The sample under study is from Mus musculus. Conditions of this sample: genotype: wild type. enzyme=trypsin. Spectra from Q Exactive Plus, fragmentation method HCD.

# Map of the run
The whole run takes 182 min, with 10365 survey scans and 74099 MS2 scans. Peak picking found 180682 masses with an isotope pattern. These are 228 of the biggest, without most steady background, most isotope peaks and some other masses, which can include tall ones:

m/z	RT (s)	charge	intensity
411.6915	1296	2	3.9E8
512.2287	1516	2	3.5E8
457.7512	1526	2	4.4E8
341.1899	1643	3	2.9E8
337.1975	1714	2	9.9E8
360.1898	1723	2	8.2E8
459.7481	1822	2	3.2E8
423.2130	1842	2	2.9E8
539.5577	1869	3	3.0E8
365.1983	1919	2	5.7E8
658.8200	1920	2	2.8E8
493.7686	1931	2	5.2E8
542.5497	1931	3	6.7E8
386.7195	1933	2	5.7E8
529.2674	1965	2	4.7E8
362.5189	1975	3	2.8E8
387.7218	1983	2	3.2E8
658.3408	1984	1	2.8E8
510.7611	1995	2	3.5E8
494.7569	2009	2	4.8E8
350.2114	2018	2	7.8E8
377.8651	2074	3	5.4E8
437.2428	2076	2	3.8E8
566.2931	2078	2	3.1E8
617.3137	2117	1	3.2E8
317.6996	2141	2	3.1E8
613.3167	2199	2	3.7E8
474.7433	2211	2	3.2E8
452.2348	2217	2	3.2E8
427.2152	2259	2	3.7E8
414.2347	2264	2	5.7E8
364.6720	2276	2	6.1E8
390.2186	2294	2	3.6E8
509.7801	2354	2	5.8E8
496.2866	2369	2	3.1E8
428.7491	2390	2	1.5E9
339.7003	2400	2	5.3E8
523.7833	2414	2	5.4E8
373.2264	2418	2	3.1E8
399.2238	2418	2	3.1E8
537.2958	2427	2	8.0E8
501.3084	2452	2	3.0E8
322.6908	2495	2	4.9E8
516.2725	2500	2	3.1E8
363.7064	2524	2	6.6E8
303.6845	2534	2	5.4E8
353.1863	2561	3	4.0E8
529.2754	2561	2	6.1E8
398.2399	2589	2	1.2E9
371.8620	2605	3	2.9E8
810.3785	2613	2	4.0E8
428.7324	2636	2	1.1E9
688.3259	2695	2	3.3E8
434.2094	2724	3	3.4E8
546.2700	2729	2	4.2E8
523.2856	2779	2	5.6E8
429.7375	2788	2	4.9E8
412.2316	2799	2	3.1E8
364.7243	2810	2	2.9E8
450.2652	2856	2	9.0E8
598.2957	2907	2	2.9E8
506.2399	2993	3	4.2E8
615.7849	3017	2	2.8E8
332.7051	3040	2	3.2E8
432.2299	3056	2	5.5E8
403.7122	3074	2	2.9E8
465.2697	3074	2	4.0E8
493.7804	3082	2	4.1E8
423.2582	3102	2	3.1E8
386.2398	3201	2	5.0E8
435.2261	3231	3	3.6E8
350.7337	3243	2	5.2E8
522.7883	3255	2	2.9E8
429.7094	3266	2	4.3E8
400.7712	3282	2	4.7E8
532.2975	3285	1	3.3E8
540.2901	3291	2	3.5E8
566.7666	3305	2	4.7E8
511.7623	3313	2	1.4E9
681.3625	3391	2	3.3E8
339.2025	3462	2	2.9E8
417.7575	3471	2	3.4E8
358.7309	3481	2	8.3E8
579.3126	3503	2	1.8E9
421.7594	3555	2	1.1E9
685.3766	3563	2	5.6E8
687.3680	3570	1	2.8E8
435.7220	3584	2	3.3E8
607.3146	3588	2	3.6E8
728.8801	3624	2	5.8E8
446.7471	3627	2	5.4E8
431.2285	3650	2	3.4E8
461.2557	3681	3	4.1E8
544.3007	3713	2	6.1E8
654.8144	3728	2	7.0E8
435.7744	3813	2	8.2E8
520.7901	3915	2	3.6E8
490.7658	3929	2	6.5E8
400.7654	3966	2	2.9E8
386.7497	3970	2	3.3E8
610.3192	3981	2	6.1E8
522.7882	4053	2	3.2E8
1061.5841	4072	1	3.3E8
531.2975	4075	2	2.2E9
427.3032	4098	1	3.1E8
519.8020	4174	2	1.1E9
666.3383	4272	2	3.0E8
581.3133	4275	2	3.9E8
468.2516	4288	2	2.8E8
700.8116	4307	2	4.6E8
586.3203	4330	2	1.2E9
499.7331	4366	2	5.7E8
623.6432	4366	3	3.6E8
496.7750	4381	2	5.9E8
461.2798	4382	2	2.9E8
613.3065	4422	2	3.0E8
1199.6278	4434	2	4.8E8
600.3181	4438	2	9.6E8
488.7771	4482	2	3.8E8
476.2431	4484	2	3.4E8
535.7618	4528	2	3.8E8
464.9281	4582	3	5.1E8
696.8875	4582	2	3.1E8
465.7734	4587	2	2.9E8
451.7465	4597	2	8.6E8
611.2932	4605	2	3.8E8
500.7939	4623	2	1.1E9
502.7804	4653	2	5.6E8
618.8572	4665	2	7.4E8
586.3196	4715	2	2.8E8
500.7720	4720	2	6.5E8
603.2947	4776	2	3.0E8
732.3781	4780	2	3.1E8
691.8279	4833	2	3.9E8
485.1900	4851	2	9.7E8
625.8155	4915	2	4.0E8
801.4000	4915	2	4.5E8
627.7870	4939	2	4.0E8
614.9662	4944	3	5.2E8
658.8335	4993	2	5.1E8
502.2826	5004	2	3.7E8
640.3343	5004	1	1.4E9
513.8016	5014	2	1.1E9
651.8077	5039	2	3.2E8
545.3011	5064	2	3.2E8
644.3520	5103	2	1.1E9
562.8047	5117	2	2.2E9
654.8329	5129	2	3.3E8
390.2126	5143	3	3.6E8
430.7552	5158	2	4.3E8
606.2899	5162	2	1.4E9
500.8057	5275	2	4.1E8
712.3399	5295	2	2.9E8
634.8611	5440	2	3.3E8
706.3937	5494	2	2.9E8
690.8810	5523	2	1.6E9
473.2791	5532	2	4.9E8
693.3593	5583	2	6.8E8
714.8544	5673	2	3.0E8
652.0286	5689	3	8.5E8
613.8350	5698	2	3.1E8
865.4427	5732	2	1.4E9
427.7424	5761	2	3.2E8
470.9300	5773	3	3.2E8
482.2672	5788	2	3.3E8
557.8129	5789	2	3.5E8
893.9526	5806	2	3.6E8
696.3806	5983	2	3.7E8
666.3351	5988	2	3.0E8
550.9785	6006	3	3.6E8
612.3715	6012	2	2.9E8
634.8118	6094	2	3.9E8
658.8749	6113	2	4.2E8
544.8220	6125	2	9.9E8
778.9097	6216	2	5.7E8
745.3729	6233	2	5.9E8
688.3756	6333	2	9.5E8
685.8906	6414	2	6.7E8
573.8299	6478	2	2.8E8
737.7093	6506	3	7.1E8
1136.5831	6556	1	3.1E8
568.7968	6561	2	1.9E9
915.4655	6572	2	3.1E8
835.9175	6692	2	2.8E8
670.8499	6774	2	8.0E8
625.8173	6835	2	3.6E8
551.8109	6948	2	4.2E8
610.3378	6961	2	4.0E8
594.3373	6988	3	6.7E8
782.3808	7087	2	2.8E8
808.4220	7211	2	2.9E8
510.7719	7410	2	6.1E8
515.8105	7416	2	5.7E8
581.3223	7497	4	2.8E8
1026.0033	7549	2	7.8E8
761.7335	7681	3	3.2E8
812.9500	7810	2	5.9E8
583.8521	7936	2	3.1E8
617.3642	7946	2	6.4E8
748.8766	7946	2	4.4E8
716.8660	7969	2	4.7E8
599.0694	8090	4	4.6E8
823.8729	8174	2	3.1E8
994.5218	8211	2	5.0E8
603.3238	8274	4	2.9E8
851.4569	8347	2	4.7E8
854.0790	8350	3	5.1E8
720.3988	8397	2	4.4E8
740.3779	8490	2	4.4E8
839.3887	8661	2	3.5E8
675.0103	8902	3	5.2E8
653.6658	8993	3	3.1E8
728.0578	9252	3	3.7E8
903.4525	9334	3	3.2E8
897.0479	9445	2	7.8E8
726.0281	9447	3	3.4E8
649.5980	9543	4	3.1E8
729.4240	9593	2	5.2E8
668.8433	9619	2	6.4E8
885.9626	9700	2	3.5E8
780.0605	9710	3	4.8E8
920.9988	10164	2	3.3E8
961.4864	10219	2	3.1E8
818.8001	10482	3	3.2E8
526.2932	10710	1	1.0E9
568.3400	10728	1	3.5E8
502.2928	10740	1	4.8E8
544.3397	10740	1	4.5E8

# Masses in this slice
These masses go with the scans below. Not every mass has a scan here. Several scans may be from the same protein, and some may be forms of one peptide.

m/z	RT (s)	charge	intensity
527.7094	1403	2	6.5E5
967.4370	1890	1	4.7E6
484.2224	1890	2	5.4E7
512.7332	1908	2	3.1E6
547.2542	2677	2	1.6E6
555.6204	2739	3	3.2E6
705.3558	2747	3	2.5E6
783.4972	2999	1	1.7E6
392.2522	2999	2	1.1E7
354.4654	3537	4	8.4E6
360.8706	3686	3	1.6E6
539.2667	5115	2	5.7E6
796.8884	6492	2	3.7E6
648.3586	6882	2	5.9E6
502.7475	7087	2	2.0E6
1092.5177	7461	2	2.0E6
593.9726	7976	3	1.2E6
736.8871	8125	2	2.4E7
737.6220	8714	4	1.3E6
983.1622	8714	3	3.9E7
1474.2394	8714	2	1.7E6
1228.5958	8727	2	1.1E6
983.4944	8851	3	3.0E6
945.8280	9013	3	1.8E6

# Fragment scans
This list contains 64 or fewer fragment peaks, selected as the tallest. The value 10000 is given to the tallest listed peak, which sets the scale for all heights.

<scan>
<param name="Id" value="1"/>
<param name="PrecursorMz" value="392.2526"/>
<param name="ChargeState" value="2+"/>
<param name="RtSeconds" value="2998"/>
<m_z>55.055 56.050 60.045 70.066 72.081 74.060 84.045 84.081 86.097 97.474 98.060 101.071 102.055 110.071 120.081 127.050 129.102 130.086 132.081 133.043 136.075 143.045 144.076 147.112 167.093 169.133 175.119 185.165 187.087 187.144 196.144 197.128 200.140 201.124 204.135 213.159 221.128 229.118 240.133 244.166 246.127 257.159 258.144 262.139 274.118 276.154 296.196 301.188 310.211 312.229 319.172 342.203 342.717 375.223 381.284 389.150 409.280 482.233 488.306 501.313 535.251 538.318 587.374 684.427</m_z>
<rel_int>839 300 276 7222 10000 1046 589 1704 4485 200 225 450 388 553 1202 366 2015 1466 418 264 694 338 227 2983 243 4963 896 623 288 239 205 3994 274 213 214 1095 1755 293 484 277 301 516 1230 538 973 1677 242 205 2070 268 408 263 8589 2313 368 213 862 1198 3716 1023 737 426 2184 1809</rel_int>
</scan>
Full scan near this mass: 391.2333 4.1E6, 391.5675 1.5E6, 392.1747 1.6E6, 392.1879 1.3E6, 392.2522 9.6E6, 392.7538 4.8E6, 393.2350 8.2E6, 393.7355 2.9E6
Leading candidate: VPVIVEK
Probability correct: 99%
What each peak is: immonium P (70.066), immonium V (72.081), immonium E-H2O (84.045), immonium K-NH3 (84.081), immonium L/I (86.097), immonium E (102.055), y(1)-H2O (129.102), y(1)-NH3 (130.086), y(1) (147.112), a(2) (169.133), int(VI-CO) (185.165), b(2) (197.128), int(VE-CO) (201.124), int(VI) (213.159), int(VE) (229.118), y(2)-H2O (258.144), y(2) (276.154), b(3) (296.196), int(PVI) (310.211), int(VIV) (312.229), int(IVE) (342.203), y(6)^2 (342.717), y(3) (375.223), a(4) (381.284), b(4) (409.280), y(4) (488.306), int(PVIVE) (538.318), y(5) (587.374), y(6) (684.427)

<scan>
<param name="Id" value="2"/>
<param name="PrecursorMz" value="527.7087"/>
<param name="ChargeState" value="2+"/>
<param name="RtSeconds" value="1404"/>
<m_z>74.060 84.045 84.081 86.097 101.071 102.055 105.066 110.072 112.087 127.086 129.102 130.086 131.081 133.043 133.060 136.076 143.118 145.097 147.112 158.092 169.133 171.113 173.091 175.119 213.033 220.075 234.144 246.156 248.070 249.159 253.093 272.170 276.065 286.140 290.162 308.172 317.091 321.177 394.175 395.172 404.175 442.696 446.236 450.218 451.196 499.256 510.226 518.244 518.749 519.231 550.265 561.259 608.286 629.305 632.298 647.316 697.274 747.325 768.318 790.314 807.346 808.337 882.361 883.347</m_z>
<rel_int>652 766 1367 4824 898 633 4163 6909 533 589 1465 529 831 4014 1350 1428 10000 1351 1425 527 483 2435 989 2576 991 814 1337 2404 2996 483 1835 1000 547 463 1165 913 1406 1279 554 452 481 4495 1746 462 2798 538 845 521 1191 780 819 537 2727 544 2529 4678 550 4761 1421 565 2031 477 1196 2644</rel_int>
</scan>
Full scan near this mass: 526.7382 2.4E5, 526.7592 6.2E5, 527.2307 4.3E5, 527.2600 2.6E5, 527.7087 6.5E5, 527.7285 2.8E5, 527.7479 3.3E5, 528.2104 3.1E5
Leading candidate: SC[+57.0215]C[+57.0215]PVGC[+57.0215]SK
Probability correct: 99%
What each peak is: immonium K-NH3 (84.081), y(1)-H2O (129.102), y(1)-NH3 (130.086), immonium C(cam) (133.043), y(1) (147.112), a(2) (220.075), y(2) (234.144), b(2) (248.070), y(3) (394.175), y(7)-H2O^2 (395.172), y(7)^2 (404.175), y(4) (451.196), y(5) (550.265), y(6)-H2O (629.305), y(6) (647.316), y(7)-NH3 (790.314), y(7) (807.346)

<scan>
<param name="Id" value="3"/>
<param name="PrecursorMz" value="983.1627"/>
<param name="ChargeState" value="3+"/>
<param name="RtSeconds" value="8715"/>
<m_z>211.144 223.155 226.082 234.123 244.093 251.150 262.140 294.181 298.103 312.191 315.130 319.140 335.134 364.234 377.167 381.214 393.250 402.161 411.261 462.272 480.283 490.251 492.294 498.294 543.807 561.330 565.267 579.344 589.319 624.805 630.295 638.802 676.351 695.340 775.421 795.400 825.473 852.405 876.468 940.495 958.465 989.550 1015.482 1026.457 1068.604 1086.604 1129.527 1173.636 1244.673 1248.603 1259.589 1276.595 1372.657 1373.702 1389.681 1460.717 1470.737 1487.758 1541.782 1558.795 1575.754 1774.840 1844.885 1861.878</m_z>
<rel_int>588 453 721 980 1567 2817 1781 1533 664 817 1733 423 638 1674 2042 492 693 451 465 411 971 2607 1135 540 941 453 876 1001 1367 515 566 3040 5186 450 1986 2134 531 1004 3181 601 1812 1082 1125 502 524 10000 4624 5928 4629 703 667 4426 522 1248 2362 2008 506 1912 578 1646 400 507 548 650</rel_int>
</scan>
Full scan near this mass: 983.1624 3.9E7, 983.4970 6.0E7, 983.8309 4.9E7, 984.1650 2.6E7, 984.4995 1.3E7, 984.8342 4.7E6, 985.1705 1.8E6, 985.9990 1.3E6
Leading candidate: LHLQSTDYGNFLANEASPLTVSVIDDK
Probability correct: 99%
What each peak is: int(PL) (211.144), a(2) (223.155), int(NE-H2O) (226.082), int(NE) (244.093), b(2) (251.150), y(2) (262.140), int(PLT-H2O) (294.181), int(PLT) (312.191), int(ANE) (315.130), int(GNF) (319.140), int(YGN) (335.134), b(3) (364.234), y(3) (377.167), int(NEAS) (402.161), int(PLTV) (411.261), y(4) (490.251), b(4) (492.294), int(PLTVS) (498.294), y(10)^2 (543.807), b(10)^2 (565.267), y(5) (589.319), b(11)^2 (638.802), y(6) (676.351), b(12)^2 (695.340), y(7) (775.421), b(7) (795.400), b(15)^2 (852.405), y(8) (876.468), b(8) (958.465), y(9) (989.550), b(9) (1015.482), y(10) (1086.604), b(10) (1129.527), y(11) (1173.636), y(12) (1244.673), a(11) (1248.603), b(11) (1276.595), b(12)-NH3 (1372.657), b(12) (1389.681), b(13) (1460.717), y(14)-NH3 (1470.737), y(14) (1487.758), y(15)-NH3 (1541.782), y(15) (1558.795), b(16) (1774.840), b(17) (1861.878)

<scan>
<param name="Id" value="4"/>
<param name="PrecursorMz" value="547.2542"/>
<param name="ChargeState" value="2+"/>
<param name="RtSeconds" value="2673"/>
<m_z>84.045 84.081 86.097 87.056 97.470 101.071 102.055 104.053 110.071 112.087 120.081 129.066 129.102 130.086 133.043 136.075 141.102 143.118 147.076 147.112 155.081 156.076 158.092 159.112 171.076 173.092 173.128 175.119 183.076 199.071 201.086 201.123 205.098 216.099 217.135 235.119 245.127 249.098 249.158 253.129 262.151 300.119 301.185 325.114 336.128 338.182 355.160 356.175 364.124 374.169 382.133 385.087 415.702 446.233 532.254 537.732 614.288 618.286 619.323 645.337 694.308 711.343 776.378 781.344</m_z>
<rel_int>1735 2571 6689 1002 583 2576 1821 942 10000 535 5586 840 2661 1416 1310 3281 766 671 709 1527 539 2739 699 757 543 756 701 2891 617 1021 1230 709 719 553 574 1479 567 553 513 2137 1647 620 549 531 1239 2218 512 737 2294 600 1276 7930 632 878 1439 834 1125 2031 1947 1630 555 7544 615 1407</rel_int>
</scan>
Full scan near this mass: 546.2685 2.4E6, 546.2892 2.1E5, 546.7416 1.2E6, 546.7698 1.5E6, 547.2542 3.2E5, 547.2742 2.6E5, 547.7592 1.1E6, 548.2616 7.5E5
Leading candidate: ESTMIC[+57.0215]AGPK
Probability correct: 99%
What each peak is: immonium E-H2O (84.045), immonium K-NH3 (84.081), immonium L/I (86.097), a(1) (102.055), immonium M (104.053), y(1)-H2O (129.102), y(1)-NH3 (130.086), immonium C(cam) (133.043), y(1) (147.112), b(2)-H2O (199.071), b(3)-H2O (300.119), y(3) (301.185), y(5) (532.254), y(6) (645.337), y(7) (776.378)

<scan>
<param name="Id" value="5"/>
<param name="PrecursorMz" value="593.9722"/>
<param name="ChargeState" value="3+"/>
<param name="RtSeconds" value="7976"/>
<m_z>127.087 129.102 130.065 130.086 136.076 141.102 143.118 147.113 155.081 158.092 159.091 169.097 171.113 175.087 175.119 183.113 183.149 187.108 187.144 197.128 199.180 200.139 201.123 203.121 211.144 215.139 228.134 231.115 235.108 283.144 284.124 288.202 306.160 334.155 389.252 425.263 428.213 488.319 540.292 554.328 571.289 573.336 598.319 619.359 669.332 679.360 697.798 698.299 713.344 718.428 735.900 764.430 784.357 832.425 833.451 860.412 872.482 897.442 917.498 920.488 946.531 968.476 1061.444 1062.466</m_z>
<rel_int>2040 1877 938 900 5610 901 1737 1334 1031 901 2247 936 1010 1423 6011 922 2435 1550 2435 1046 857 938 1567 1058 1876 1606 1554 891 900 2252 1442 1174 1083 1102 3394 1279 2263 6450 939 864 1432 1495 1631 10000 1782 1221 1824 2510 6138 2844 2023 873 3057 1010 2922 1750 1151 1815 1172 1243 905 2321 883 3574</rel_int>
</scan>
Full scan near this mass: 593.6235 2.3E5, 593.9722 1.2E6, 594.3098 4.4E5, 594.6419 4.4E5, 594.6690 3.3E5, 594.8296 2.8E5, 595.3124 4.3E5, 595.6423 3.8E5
Leading candidate: SGMISGLDVSDVMVTIR
Probability correct: 75%
What each peak is: y(1)-NH3 (158.092), y(1) (175.119), y(2) (288.202), y(3) (389.252), y(4) (488.319), y(5) (619.359), y(6) (718.428), a(9) (832.425), y(7) (833.451), b(9) (860.412), y(8) (920.488), b(11) (1062.466)

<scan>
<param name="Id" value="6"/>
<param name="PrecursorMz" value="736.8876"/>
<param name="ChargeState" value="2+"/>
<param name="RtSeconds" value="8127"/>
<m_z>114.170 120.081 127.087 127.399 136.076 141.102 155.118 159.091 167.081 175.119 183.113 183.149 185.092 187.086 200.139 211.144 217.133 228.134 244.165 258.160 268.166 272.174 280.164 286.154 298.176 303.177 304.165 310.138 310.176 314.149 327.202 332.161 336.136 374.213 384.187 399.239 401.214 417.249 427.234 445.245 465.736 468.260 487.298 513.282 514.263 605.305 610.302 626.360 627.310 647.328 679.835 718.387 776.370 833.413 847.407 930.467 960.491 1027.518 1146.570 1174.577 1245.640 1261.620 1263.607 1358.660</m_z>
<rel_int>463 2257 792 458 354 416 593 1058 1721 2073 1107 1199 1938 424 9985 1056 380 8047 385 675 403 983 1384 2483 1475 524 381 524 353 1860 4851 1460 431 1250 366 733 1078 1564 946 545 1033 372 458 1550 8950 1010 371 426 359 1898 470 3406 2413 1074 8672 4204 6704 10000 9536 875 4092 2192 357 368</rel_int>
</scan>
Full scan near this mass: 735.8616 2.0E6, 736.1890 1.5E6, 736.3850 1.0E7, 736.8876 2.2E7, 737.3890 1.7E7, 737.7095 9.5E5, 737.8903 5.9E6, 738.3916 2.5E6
Leading candidate: NIVWIAEC[+57.0215]IAQR
Probability correct: 99%
What each peak is: immonium W (159.091), y(1) (175.119), a(2) (200.139), b(2) (228.134), y(2)-NH3 (286.154), y(2) (303.177), b(3)-NH3 (310.176), b(3) (327.202), y(3) (374.213), int(IVW) (399.239), y(4) (487.298), b(4) (513.282), b(5) (626.360), y(5) (647.328), y(6) (776.370), y(7) (847.407), y(8) (960.491), y(9) (1146.570), y(10) (1245.640)
Apparently also in the isolation window: IPSFPPDLGFPER, 2+, precursor 736.38. Ions: b(2) (211.144), b(3) (298.176), y(3) (401.214), b(4) (445.245), y(5) (605.305), y(6) (718.387), y(7) (833.413), y(8) (930.467), y(9) (1027.518), y(11) (1261.620)

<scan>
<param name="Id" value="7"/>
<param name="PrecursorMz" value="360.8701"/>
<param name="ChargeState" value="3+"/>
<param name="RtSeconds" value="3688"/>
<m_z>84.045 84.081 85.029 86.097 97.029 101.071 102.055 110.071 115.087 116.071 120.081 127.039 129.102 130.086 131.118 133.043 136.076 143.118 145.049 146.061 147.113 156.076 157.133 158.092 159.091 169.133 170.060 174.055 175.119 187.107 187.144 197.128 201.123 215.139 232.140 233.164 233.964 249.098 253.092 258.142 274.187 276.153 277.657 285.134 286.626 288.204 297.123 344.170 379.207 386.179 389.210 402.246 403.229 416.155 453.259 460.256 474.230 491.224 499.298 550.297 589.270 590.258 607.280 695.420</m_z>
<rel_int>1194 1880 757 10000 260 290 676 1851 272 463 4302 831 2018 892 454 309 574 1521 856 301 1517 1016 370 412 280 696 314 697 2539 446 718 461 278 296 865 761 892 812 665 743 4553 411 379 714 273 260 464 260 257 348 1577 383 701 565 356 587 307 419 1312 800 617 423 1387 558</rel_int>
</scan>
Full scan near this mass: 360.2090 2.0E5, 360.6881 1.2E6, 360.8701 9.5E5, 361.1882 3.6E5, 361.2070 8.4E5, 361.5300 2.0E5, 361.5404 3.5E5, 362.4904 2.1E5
Leading candidate: TFHPVPNLR
Probability correct: 99%
What each peak is: immonium L/I (86.097), immonium H (110.071), immonium F (120.081), y(1)-NH3 (158.092), y(1) (175.119), y(2) (288.204), b(3) (386.179), y(3) (402.246), y(4) (499.298), y(6) (695.420)

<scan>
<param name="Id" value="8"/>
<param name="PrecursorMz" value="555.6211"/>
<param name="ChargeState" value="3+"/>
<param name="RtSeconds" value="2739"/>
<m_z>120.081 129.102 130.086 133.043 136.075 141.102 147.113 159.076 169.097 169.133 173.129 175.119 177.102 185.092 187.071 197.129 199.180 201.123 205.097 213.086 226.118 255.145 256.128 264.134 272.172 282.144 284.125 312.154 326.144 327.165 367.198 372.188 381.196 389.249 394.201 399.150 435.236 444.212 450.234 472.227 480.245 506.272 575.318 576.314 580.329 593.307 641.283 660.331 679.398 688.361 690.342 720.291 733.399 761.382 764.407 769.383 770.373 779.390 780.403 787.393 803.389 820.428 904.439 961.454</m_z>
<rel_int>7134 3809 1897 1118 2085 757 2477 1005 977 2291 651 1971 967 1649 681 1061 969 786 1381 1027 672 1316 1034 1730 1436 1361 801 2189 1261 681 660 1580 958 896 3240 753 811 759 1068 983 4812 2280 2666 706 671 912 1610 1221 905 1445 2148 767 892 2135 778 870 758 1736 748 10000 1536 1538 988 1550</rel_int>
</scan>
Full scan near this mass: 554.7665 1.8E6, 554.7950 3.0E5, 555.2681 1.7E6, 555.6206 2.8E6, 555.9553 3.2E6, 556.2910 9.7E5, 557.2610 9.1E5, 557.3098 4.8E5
Leading candidate: PVDPAPTTVPDGENKK
Probability correct: 99%
What each peak is: y(1)-H2O (129.102), y(1)-NH3 (130.086), int(PA-CO) (141.102), y(1) (147.113), int(GE-CO) (159.076), int(PA) (169.097), a(2) (169.133), int(TV-CO) (173.129), int(DP-CO) (185.092), int(GE) (187.071), b(2) (197.129), int(TV) (201.123), int(DP) (213.086), int(DPA) (284.125), b(3) (312.154), int(PAPT) (367.198), int(ENK) (372.188), y(3) (389.249), y(7)^2 (394.201), int(PDGE) (399.150), b(5) (480.245), y(5) (575.318), y(11)^2 (593.307), b(7)-H2O (660.331), y(6) (690.342), b(8)-H2O (761.382), y(7)-H2O (769.383), y(7)-NH3 (770.373), b(8) (779.390), y(7) (787.393)

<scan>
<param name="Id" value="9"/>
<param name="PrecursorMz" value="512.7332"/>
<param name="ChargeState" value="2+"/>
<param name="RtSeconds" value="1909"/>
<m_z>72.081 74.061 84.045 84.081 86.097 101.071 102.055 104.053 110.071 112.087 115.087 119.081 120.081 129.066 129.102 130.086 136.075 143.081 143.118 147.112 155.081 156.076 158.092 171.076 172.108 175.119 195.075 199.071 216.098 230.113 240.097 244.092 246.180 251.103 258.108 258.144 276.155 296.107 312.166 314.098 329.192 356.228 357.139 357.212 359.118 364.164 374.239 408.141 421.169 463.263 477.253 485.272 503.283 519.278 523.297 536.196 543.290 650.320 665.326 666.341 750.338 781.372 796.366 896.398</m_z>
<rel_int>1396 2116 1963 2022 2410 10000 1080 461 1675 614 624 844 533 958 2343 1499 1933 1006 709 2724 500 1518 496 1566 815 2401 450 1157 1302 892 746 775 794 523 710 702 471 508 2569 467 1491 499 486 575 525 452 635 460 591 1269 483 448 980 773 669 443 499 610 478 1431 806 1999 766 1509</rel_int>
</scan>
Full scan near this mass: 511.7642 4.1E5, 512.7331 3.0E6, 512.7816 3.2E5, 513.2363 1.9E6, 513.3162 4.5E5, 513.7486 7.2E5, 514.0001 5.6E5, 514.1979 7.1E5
Leading candidate: [+57.0215]-ADDYEQVK
Probability correct: 90%
What each peak is: immonium V (72.081), immonium E-H2O (84.045), immonium K-NH3 (84.081), a(1) (101.071), immonium E (102.055), b(1) (129.066), y(1)-H2O (129.102), y(1)-NH3 (130.086), immonium Y (136.075), y(1) (147.112), a(2) (216.098), b(2) (244.092), y(2) (246.180), y(3)-H2O (356.228), y(3)-NH3 (357.212), b(3) (359.118), y(3) (374.239), int(DYE) (408.141), int(YEQ) (421.169), y(4)-H2O (485.272), y(4) (503.283), int(DYEQ) (536.196), y(5) (666.341), y(6) (781.372), y(7) (896.398)

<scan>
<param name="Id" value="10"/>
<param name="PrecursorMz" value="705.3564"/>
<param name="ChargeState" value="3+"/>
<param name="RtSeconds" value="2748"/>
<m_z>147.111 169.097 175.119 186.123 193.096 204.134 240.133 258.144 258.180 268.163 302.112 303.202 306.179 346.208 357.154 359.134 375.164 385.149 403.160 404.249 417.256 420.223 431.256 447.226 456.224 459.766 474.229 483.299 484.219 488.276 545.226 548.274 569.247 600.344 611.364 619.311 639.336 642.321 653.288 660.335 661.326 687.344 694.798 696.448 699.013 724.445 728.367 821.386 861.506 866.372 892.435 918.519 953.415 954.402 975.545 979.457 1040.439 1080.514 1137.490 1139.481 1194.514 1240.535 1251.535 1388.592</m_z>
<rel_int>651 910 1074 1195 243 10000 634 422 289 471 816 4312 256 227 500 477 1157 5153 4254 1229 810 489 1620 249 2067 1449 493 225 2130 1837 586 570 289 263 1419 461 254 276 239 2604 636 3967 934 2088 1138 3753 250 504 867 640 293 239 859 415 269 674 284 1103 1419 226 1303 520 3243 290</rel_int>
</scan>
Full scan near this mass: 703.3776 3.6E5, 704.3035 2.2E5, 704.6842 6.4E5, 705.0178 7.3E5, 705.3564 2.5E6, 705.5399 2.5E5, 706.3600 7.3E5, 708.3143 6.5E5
Leading candidate: unidentified

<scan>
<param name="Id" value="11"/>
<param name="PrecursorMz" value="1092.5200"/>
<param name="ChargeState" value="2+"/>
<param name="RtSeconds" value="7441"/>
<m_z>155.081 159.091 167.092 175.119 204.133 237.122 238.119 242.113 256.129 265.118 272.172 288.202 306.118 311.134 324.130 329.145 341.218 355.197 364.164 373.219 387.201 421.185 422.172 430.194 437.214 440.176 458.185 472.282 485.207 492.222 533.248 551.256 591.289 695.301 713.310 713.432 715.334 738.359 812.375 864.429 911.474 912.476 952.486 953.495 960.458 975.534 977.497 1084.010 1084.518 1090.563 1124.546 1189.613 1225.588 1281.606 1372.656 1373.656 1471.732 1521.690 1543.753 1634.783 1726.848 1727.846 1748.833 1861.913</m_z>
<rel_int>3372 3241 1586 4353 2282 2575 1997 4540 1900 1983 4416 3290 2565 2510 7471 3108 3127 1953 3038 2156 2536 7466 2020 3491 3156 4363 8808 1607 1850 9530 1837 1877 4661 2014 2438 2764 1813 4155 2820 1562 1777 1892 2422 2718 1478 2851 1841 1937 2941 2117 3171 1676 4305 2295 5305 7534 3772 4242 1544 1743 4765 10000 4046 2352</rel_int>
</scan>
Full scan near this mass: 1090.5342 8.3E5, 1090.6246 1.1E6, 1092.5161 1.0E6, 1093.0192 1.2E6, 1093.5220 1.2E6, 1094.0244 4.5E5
Leading candidate: PGSSEPSAVFTGDTLFVAGC[+57.0215]GK
Probability correct: 99%
What each peak is: b(2) (155.081), y(2) (204.133), int(PSA-H2O) (238.119), b(3) (242.113), int(PSA) (256.129), b(4)-H2O (311.134), b(4) (329.145), int(PSAV) (355.197), y(3) (364.164), y(4) (421.185), a(5) (430.194), b(5)-H2O (440.176), b(5) (458.185), y(5) (492.222), y(6) (591.289), b(8)-H2O (695.301), b(8) (713.310), y(7) (738.359), b(9) (812.375), y(9) (952.486), y(9)+i (953.495), prec-NH3^2 (1084.010), prec-NH3^2+i (1084.518), y(11) (1124.546), y(12) (1225.588), y(13) (1372.656), y(13)+i (1373.656), y(14) (1471.732), y(17) (1726.848)

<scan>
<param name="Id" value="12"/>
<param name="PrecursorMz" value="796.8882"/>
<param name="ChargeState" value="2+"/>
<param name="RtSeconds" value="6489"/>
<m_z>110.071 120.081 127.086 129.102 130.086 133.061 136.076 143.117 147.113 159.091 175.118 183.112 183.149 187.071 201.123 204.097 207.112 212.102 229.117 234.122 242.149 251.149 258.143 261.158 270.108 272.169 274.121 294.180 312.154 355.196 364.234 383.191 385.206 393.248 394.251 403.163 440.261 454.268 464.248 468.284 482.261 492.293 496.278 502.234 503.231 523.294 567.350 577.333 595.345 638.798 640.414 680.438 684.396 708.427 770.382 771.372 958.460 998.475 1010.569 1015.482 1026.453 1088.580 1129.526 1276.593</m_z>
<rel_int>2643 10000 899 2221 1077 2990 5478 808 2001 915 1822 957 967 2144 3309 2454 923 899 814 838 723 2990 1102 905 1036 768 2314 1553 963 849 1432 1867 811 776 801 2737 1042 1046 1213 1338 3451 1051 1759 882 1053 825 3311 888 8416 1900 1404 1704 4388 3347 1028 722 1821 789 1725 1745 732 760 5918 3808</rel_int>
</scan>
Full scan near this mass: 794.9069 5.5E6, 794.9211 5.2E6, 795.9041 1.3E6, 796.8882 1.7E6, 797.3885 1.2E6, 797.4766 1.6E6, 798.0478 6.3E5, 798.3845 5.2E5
Against scan 3, the neutral mass is about 1354.70 Da lighter. Shared peaks include that scan's b(2), b(3), b(4), b(8), b(9), b(10), b(11) and b(11)^2. Moved by the same mass: that scan's y(15) to 204.097 (y(2) here).
Leading candidate: LHLQSTDYGNFLAN
Probability correct: 99%
What each peak is: immonium H (110.071), immonium F (120.081), y(1) (133.061), immonium Y (136.076), y(2)-NH3 (187.071), y(2) (204.097), b(2) (251.149), b(3) (364.234), y(4) (464.248), b(4) (492.293), b(11)^2 (638.798), b(8) (958.460), b(9) (1015.482), b(10) (1129.526), b(11) (1276.593)

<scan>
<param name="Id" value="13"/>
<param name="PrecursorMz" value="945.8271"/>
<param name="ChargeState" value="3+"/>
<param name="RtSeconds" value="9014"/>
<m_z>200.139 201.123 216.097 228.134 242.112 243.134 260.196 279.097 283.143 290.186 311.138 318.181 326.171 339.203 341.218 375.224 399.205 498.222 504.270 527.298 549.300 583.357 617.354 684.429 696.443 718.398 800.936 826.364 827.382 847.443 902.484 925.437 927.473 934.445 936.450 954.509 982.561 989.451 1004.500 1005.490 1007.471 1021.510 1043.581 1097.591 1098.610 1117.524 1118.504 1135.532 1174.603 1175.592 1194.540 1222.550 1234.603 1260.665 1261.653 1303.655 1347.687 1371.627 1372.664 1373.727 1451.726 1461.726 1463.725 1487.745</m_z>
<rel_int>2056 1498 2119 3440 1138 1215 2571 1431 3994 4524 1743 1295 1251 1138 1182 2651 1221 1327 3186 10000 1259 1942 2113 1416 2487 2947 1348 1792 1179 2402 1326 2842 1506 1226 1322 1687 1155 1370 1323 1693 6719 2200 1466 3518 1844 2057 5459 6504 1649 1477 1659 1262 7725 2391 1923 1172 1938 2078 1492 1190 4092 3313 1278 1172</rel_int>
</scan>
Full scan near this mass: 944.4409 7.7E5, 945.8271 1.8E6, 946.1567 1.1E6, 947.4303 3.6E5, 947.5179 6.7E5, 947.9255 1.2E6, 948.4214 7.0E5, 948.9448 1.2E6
Leading candidate: GLK[+58.0055]AGVLSQADYLNLVQC[+57.0215]ETLEDLK
Probability correct: 35%
What each peak is: int(AGV) (228.134), y(2) (260.196), b(3)-H2O (339.203), int(LNL) (341.218), y(3) (375.224), y(4) (504.270), y(5) (617.354), y(6) (718.398), y(7) (847.443), y(8)-H2O (989.451), y(8) (1007.471), y(9)-H2O (1117.524), y(9)-NH3 (1118.504), y(9) (1135.532), y(10) (1234.603), b(12) (1261.653), y(11) (1347.687), y(12) (1461.726)

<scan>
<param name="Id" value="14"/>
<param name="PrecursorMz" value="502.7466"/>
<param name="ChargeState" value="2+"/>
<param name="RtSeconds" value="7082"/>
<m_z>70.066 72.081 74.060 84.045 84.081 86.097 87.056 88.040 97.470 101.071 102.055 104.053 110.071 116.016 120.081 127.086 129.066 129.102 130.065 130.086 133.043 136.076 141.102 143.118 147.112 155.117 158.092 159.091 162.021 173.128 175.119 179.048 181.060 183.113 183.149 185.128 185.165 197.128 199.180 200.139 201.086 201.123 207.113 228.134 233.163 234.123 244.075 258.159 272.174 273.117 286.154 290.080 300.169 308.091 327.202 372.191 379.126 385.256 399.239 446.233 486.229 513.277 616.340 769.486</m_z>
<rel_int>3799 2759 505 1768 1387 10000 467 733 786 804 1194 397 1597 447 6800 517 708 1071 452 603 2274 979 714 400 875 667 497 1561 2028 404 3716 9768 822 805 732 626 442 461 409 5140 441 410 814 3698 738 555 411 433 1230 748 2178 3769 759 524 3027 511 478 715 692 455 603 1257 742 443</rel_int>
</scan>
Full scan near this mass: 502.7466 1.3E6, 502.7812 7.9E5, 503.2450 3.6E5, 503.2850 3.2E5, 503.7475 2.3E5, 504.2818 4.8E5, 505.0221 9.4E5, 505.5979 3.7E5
Relative to scan 6, this peptide measures about 468.28 Da lighter. The peaks in common include scan 6's b(2), b(3) and b(4). Moved by the same mass: scan 6's y(5) to 179.048 (y(1) here), y(6) to 308.091 (y(2) here), y(7) to 379.126 (y(3) here).
Leading candidate: NIVWIAEC[+57.0215]
Probability correct: 99%
What each peak is: immonium V (72.081), immonium E-H2O (84.045), immonium L/I (86.097), a(1) (87.056), immonium E (102.055), immonium C(cam) (133.043), immonium W (159.091), y(1) (179.048), int(IA) (185.128), a(2) (200.139), int(AE) (201.086), b(2) (228.134), int(VW-CO) (258.159), int(WI-CO) (272.174), int(VW) (286.154), y(2)-H2O (290.080), int(WI) (300.169), y(2) (308.091), b(3) (327.202), y(3) (379.126), int(IVW) (399.239), b(4) (513.277)

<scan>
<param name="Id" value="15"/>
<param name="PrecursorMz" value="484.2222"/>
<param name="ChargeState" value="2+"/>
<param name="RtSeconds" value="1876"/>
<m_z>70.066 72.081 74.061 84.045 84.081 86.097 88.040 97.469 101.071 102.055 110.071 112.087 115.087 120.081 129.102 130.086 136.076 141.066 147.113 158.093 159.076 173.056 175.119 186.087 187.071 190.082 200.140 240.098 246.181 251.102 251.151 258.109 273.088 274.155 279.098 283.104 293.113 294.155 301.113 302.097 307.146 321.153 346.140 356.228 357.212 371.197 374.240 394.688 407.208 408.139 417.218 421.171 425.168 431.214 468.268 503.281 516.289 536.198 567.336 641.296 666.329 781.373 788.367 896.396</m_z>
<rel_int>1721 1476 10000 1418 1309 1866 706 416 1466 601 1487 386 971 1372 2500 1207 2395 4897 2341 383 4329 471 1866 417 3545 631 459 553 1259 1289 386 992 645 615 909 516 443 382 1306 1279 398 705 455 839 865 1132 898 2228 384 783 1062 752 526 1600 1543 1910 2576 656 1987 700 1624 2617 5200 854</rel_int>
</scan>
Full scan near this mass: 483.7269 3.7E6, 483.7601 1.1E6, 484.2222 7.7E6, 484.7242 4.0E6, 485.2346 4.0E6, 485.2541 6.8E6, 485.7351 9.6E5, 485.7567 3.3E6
Compared with scan 9, this peptide measures about 57.02 Da lighter. Recurring here: that scan's y(1), y(2), y(3), y(4), y(6) and y(7). Moved by the same mass: that scan's b(2) to 187.071, b(3) to 302.097.
Leading candidate: ADDYEQVK
Probability correct: 99%
What each peak is: immonium V (72.081), immonium E-H2O (84.045), immonium K-NH3 (84.081), immonium D (88.040), immonium Q (101.071), immonium E (102.055), y(1)-H2O (129.102), y(1)-NH3 (130.086), immonium Y (136.076), y(1) (147.113), a(2) (159.076), b(2) (187.071), y(2) (246.181), b(3) (302.097), y(3)-H2O (356.228), y(3)-NH3 (357.212), y(3) (374.240), int(DYE) (408.139), int(YEQ) (421.171), y(4) (503.281), int(DYEQ) (536.198), y(6) (781.373), y(7) (896.396)

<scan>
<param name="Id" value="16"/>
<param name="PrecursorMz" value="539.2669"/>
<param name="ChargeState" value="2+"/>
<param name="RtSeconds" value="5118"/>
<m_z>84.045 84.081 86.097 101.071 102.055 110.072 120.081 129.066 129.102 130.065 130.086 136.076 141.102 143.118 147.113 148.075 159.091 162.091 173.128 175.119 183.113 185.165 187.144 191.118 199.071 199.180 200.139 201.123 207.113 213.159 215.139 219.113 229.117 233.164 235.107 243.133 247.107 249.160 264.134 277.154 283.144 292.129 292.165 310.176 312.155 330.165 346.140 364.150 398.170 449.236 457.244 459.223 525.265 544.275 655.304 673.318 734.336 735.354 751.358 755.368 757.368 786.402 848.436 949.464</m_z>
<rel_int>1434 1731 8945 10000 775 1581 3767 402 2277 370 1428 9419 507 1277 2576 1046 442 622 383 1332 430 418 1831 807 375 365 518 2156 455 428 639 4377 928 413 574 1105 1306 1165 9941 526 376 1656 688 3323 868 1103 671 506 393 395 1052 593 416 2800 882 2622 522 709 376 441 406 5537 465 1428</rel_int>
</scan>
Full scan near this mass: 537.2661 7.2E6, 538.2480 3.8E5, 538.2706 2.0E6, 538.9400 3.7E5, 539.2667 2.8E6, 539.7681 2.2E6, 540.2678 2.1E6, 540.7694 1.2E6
Leading candidate: [+57.0215]-AYLESFYK
Probability correct: 85%
What each peak is: immonium E-H2O (84.045), immonium K-NH3 (84.081), immonium L/I (86.097), a(1) (101.071), immonium E (102.055), immonium F (120.081), b(1) (129.066), y(1)-H2O (129.102), y(1)-NH3 (130.086), immonium Y (136.076), y(1) (147.113), int(SF-CO) (207.113), int(LE-CO) (215.139), int(SF) (235.107), int(LE) (243.133), int(YL-CO) (249.160), a(2) (264.134), int(YL) (277.154), b(2) (292.129), y(2)-H2O (292.165), y(2) (310.176), int(LES-H2O) (312.155), int(LES) (330.165), int(ESF-H2O) (346.140), int(ESF) (364.150), int(SFY) (398.170), y(3) (457.244), y(4) (544.275), y(5)-H2O (655.304), y(5) (673.318), y(6) (786.402), y(7) (949.464)

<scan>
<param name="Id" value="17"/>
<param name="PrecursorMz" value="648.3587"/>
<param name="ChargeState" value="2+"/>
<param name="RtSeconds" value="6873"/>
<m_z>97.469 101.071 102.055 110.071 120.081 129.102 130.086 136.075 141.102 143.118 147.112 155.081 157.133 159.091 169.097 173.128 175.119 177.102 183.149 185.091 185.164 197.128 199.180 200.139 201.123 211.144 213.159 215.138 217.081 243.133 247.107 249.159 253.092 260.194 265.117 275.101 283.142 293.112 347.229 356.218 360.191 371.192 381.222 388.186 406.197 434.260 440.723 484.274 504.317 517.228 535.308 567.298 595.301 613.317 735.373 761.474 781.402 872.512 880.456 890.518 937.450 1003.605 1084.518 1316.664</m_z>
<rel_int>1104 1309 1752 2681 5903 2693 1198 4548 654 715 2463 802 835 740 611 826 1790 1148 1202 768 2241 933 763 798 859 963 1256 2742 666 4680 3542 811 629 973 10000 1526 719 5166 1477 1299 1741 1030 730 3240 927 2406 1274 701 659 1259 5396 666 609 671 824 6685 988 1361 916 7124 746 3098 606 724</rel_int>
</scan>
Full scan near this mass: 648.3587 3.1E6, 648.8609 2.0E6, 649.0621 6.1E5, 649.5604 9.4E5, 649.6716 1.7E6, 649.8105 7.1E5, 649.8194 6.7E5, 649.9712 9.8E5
Leading candidate: EYIEIITSSIK
Probability correct: 99%
What each peak is: a(1) (102.055), y(1)-H2O (129.102), y(1)-NH3 (130.086), immonium Y (136.075), y(1) (147.112), int(SI-CO) (173.128), int(IT-H2O) (197.128), int(SI) (201.123), int(IT) (215.138), int(IE) (243.133), y(2) (260.194), a(2) (265.117), b(2)-H2O (275.101), b(2) (293.112), y(3) (347.229), int(IEI) (356.218), b(3)-H2O (388.186), b(3) (406.197), y(4) (434.260), b(4)-H2O (517.228), y(5) (535.308), y(7) (761.474), y(8)-H2O (872.512), y(8) (890.518), y(9) (1003.605)

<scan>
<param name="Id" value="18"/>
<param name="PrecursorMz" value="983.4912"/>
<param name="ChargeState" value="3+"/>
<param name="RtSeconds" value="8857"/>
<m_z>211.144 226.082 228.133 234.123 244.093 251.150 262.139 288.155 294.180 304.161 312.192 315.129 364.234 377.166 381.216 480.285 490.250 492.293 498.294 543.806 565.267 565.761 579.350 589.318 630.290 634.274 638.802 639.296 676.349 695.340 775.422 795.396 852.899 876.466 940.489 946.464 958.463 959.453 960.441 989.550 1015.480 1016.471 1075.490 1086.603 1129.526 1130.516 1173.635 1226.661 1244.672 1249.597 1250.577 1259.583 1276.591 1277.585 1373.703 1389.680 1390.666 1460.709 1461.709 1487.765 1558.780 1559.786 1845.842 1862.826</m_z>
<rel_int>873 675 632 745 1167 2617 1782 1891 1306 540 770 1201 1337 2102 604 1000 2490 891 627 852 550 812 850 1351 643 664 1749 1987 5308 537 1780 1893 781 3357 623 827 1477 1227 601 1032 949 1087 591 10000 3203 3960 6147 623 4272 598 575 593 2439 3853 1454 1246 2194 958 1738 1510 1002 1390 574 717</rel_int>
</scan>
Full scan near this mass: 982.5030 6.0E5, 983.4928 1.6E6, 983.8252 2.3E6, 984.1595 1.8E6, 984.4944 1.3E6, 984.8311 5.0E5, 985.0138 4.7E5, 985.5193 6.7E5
Leading candidate: LHLQSTDYGNFLAN[+0.9840]EASPLTVSVIDDK
Probability correct: 35%
Competing matches: LHLQSTDYGNFLANEASPLTVSVIDDK isolated at M+1, probability 30%; LHLQSTDYGN[+0.9840]FLANEASPLTVSVIDDK, probability 10%
What each peak is under the best match: int(PL) (211.144), b(2) (251.150), y(2) (262.139), int(TVS) (288.155), int(PLT-H2O) (294.180), int(PLT) (312.192), b(3) (364.234), y(3) (377.166), y(4) (490.250), b(4) (492.293), int(PLTVS) (498.294), y(10)^2 (543.806), b(10)^2 (565.267), y(5) (589.318), b(11)-NH3^2 (630.290), b(11)^2 (638.802), y(6) (676.349), b(12)^2 (695.340), y(7) (775.422), b(7) (795.396), b(15)^2 (852.899), y(8) (876.466), b(8) (958.463), y(9) (989.550), b(9) (1015.480), y(10) (1086.603), b(10) (1129.526), y(11) (1173.635), y(12)-H2O (1226.661), y(12) (1244.672), b(11) (1276.591), y(13) (1373.703), b(12) (1389.680), b(13) (1460.709), y(15) (1559.786), b(17)-NH3 (1845.842)

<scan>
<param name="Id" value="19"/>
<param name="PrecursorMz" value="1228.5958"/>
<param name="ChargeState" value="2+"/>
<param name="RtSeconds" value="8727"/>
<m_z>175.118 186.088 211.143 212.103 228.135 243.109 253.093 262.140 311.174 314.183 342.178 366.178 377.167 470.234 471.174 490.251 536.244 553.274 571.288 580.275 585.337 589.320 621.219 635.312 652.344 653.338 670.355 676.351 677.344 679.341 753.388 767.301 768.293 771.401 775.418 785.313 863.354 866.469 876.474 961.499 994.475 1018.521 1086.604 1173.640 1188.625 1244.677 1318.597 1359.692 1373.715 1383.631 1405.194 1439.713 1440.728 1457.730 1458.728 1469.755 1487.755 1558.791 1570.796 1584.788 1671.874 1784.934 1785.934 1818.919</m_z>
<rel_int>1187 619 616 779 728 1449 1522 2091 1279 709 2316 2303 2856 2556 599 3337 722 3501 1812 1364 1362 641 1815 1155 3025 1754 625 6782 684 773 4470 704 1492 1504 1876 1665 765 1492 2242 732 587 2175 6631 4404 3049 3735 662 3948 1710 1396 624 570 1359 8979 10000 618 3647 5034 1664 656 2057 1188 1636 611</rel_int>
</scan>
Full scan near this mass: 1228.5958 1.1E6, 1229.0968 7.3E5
Relative to scan 3, the neutral mass is about 491.29 Da lighter. The peaks in common include scan 3's y(6), y(7), y(8), y(10), y(11), y(12), y(14) and y(15). Moved by the same mass: that scan's b(11) to 785.313 (b(7) here).
Leading candidate: STDYGNFLANEASPLTVSVIDDK
Probability correct: 99%
What each peak is: int(AN) (186.088), int(PL) (211.143), y(2) (262.140), y(3) (377.167), y(4) (490.251), y(5) (589.320), b(6)-NH3 (621.219), y(6) (676.351), b(7)-H2O (767.301), b(7)-NH3 (768.293), y(7) (775.418), b(7) (785.313), y(8) (876.474), y(10) (1086.604), y(11) (1173.640), y(12) (1244.677), y(13) (1373.715), y(14)-H2O (1469.755), y(14) (1487.755), y(15) (1558.791), y(16) (1671.874)

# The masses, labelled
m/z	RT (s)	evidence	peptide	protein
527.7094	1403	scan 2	SC[+57.0215]C[+57.0215]PVGC[+57.0215]SK	Mt1
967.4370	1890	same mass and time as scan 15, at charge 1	ADDYEQVK	Atp6v0d1
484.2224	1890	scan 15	ADDYEQVK	Atp6v0d1
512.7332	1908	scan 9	[+57.0215]-ADDYEQVK	Atp6v0d1
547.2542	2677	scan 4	ESTMIC[+57.0215]AGPK	Lrrtm4
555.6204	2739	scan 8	PVDPAPTTVPDGENKK	Tmx2
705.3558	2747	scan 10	unlabelled	-
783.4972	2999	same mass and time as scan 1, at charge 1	VPVIVEK	Gabarapl2 (or a close relative)
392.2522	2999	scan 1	VPVIVEK	Gabarapl2 (or a close relative)
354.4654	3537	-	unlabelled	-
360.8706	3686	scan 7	TFHPVPNLR	Lrrtm4
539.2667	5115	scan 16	[+57.0215]-AYLESFYK	Atp6v0d1
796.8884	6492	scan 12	LHLQSTDYGNFLAN	Atp6v0d1
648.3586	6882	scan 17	EYIEIITSSIK	Brk1
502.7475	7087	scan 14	NIVWIAEC[+57.0215]	Atp6v0d1 (or a close relative)
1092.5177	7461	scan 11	PGSSEPSAVFTGDTLFVAGC[+57.0215]GK	Hagh
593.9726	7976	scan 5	SGMISGLDVSDVMVTIR (uncertain)	-
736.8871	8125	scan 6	NIVWIAEC[+57.0215]IAQR	Atp6v0d1
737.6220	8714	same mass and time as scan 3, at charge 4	LHLQSTDYGNFLANEASPLTVSVIDDK	Atp6v0d1
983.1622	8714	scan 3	LHLQSTDYGNFLANEASPLTVSVIDDK	Atp6v0d1
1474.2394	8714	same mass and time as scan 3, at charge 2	LHLQSTDYGNFLANEASPLTVSVIDDK	Atp6v0d1
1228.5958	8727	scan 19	STDYGNFLANEASPLTVSVIDDK	Atp6v0d1
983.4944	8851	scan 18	LHLQSTDYGNFLAN[+0.9840]EASPLTVSVIDDK (only a guess)	Atp6v0d1, if the peptide is right
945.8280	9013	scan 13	GLK[+58.0055]AGVLSQADYLNLVQC[+57.0215]ETLEDLK (only a guess)	Atp6v0d1, if the peptide is right

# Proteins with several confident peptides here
- Scans 3, 6, 9, 12, 14, 15, 16 and 19: 7 peptides of V-type proton ATPase subunit d 1 (Atp6v0d1, P51863). These scans cover residues 47-73, 188-195, 258-265 and 328-339 of its 351 residues. 1 of the peptides could also come from a close relative. Scans 13 and 18 may belong here too.
- Scans 4 and 7: 2 peptides of Leucine-rich repeat transmembrane neuronal protein 4 (Lrrtm4, Q80XG9). These scans cover residues 128-136 and 334-343 of its 590 residues.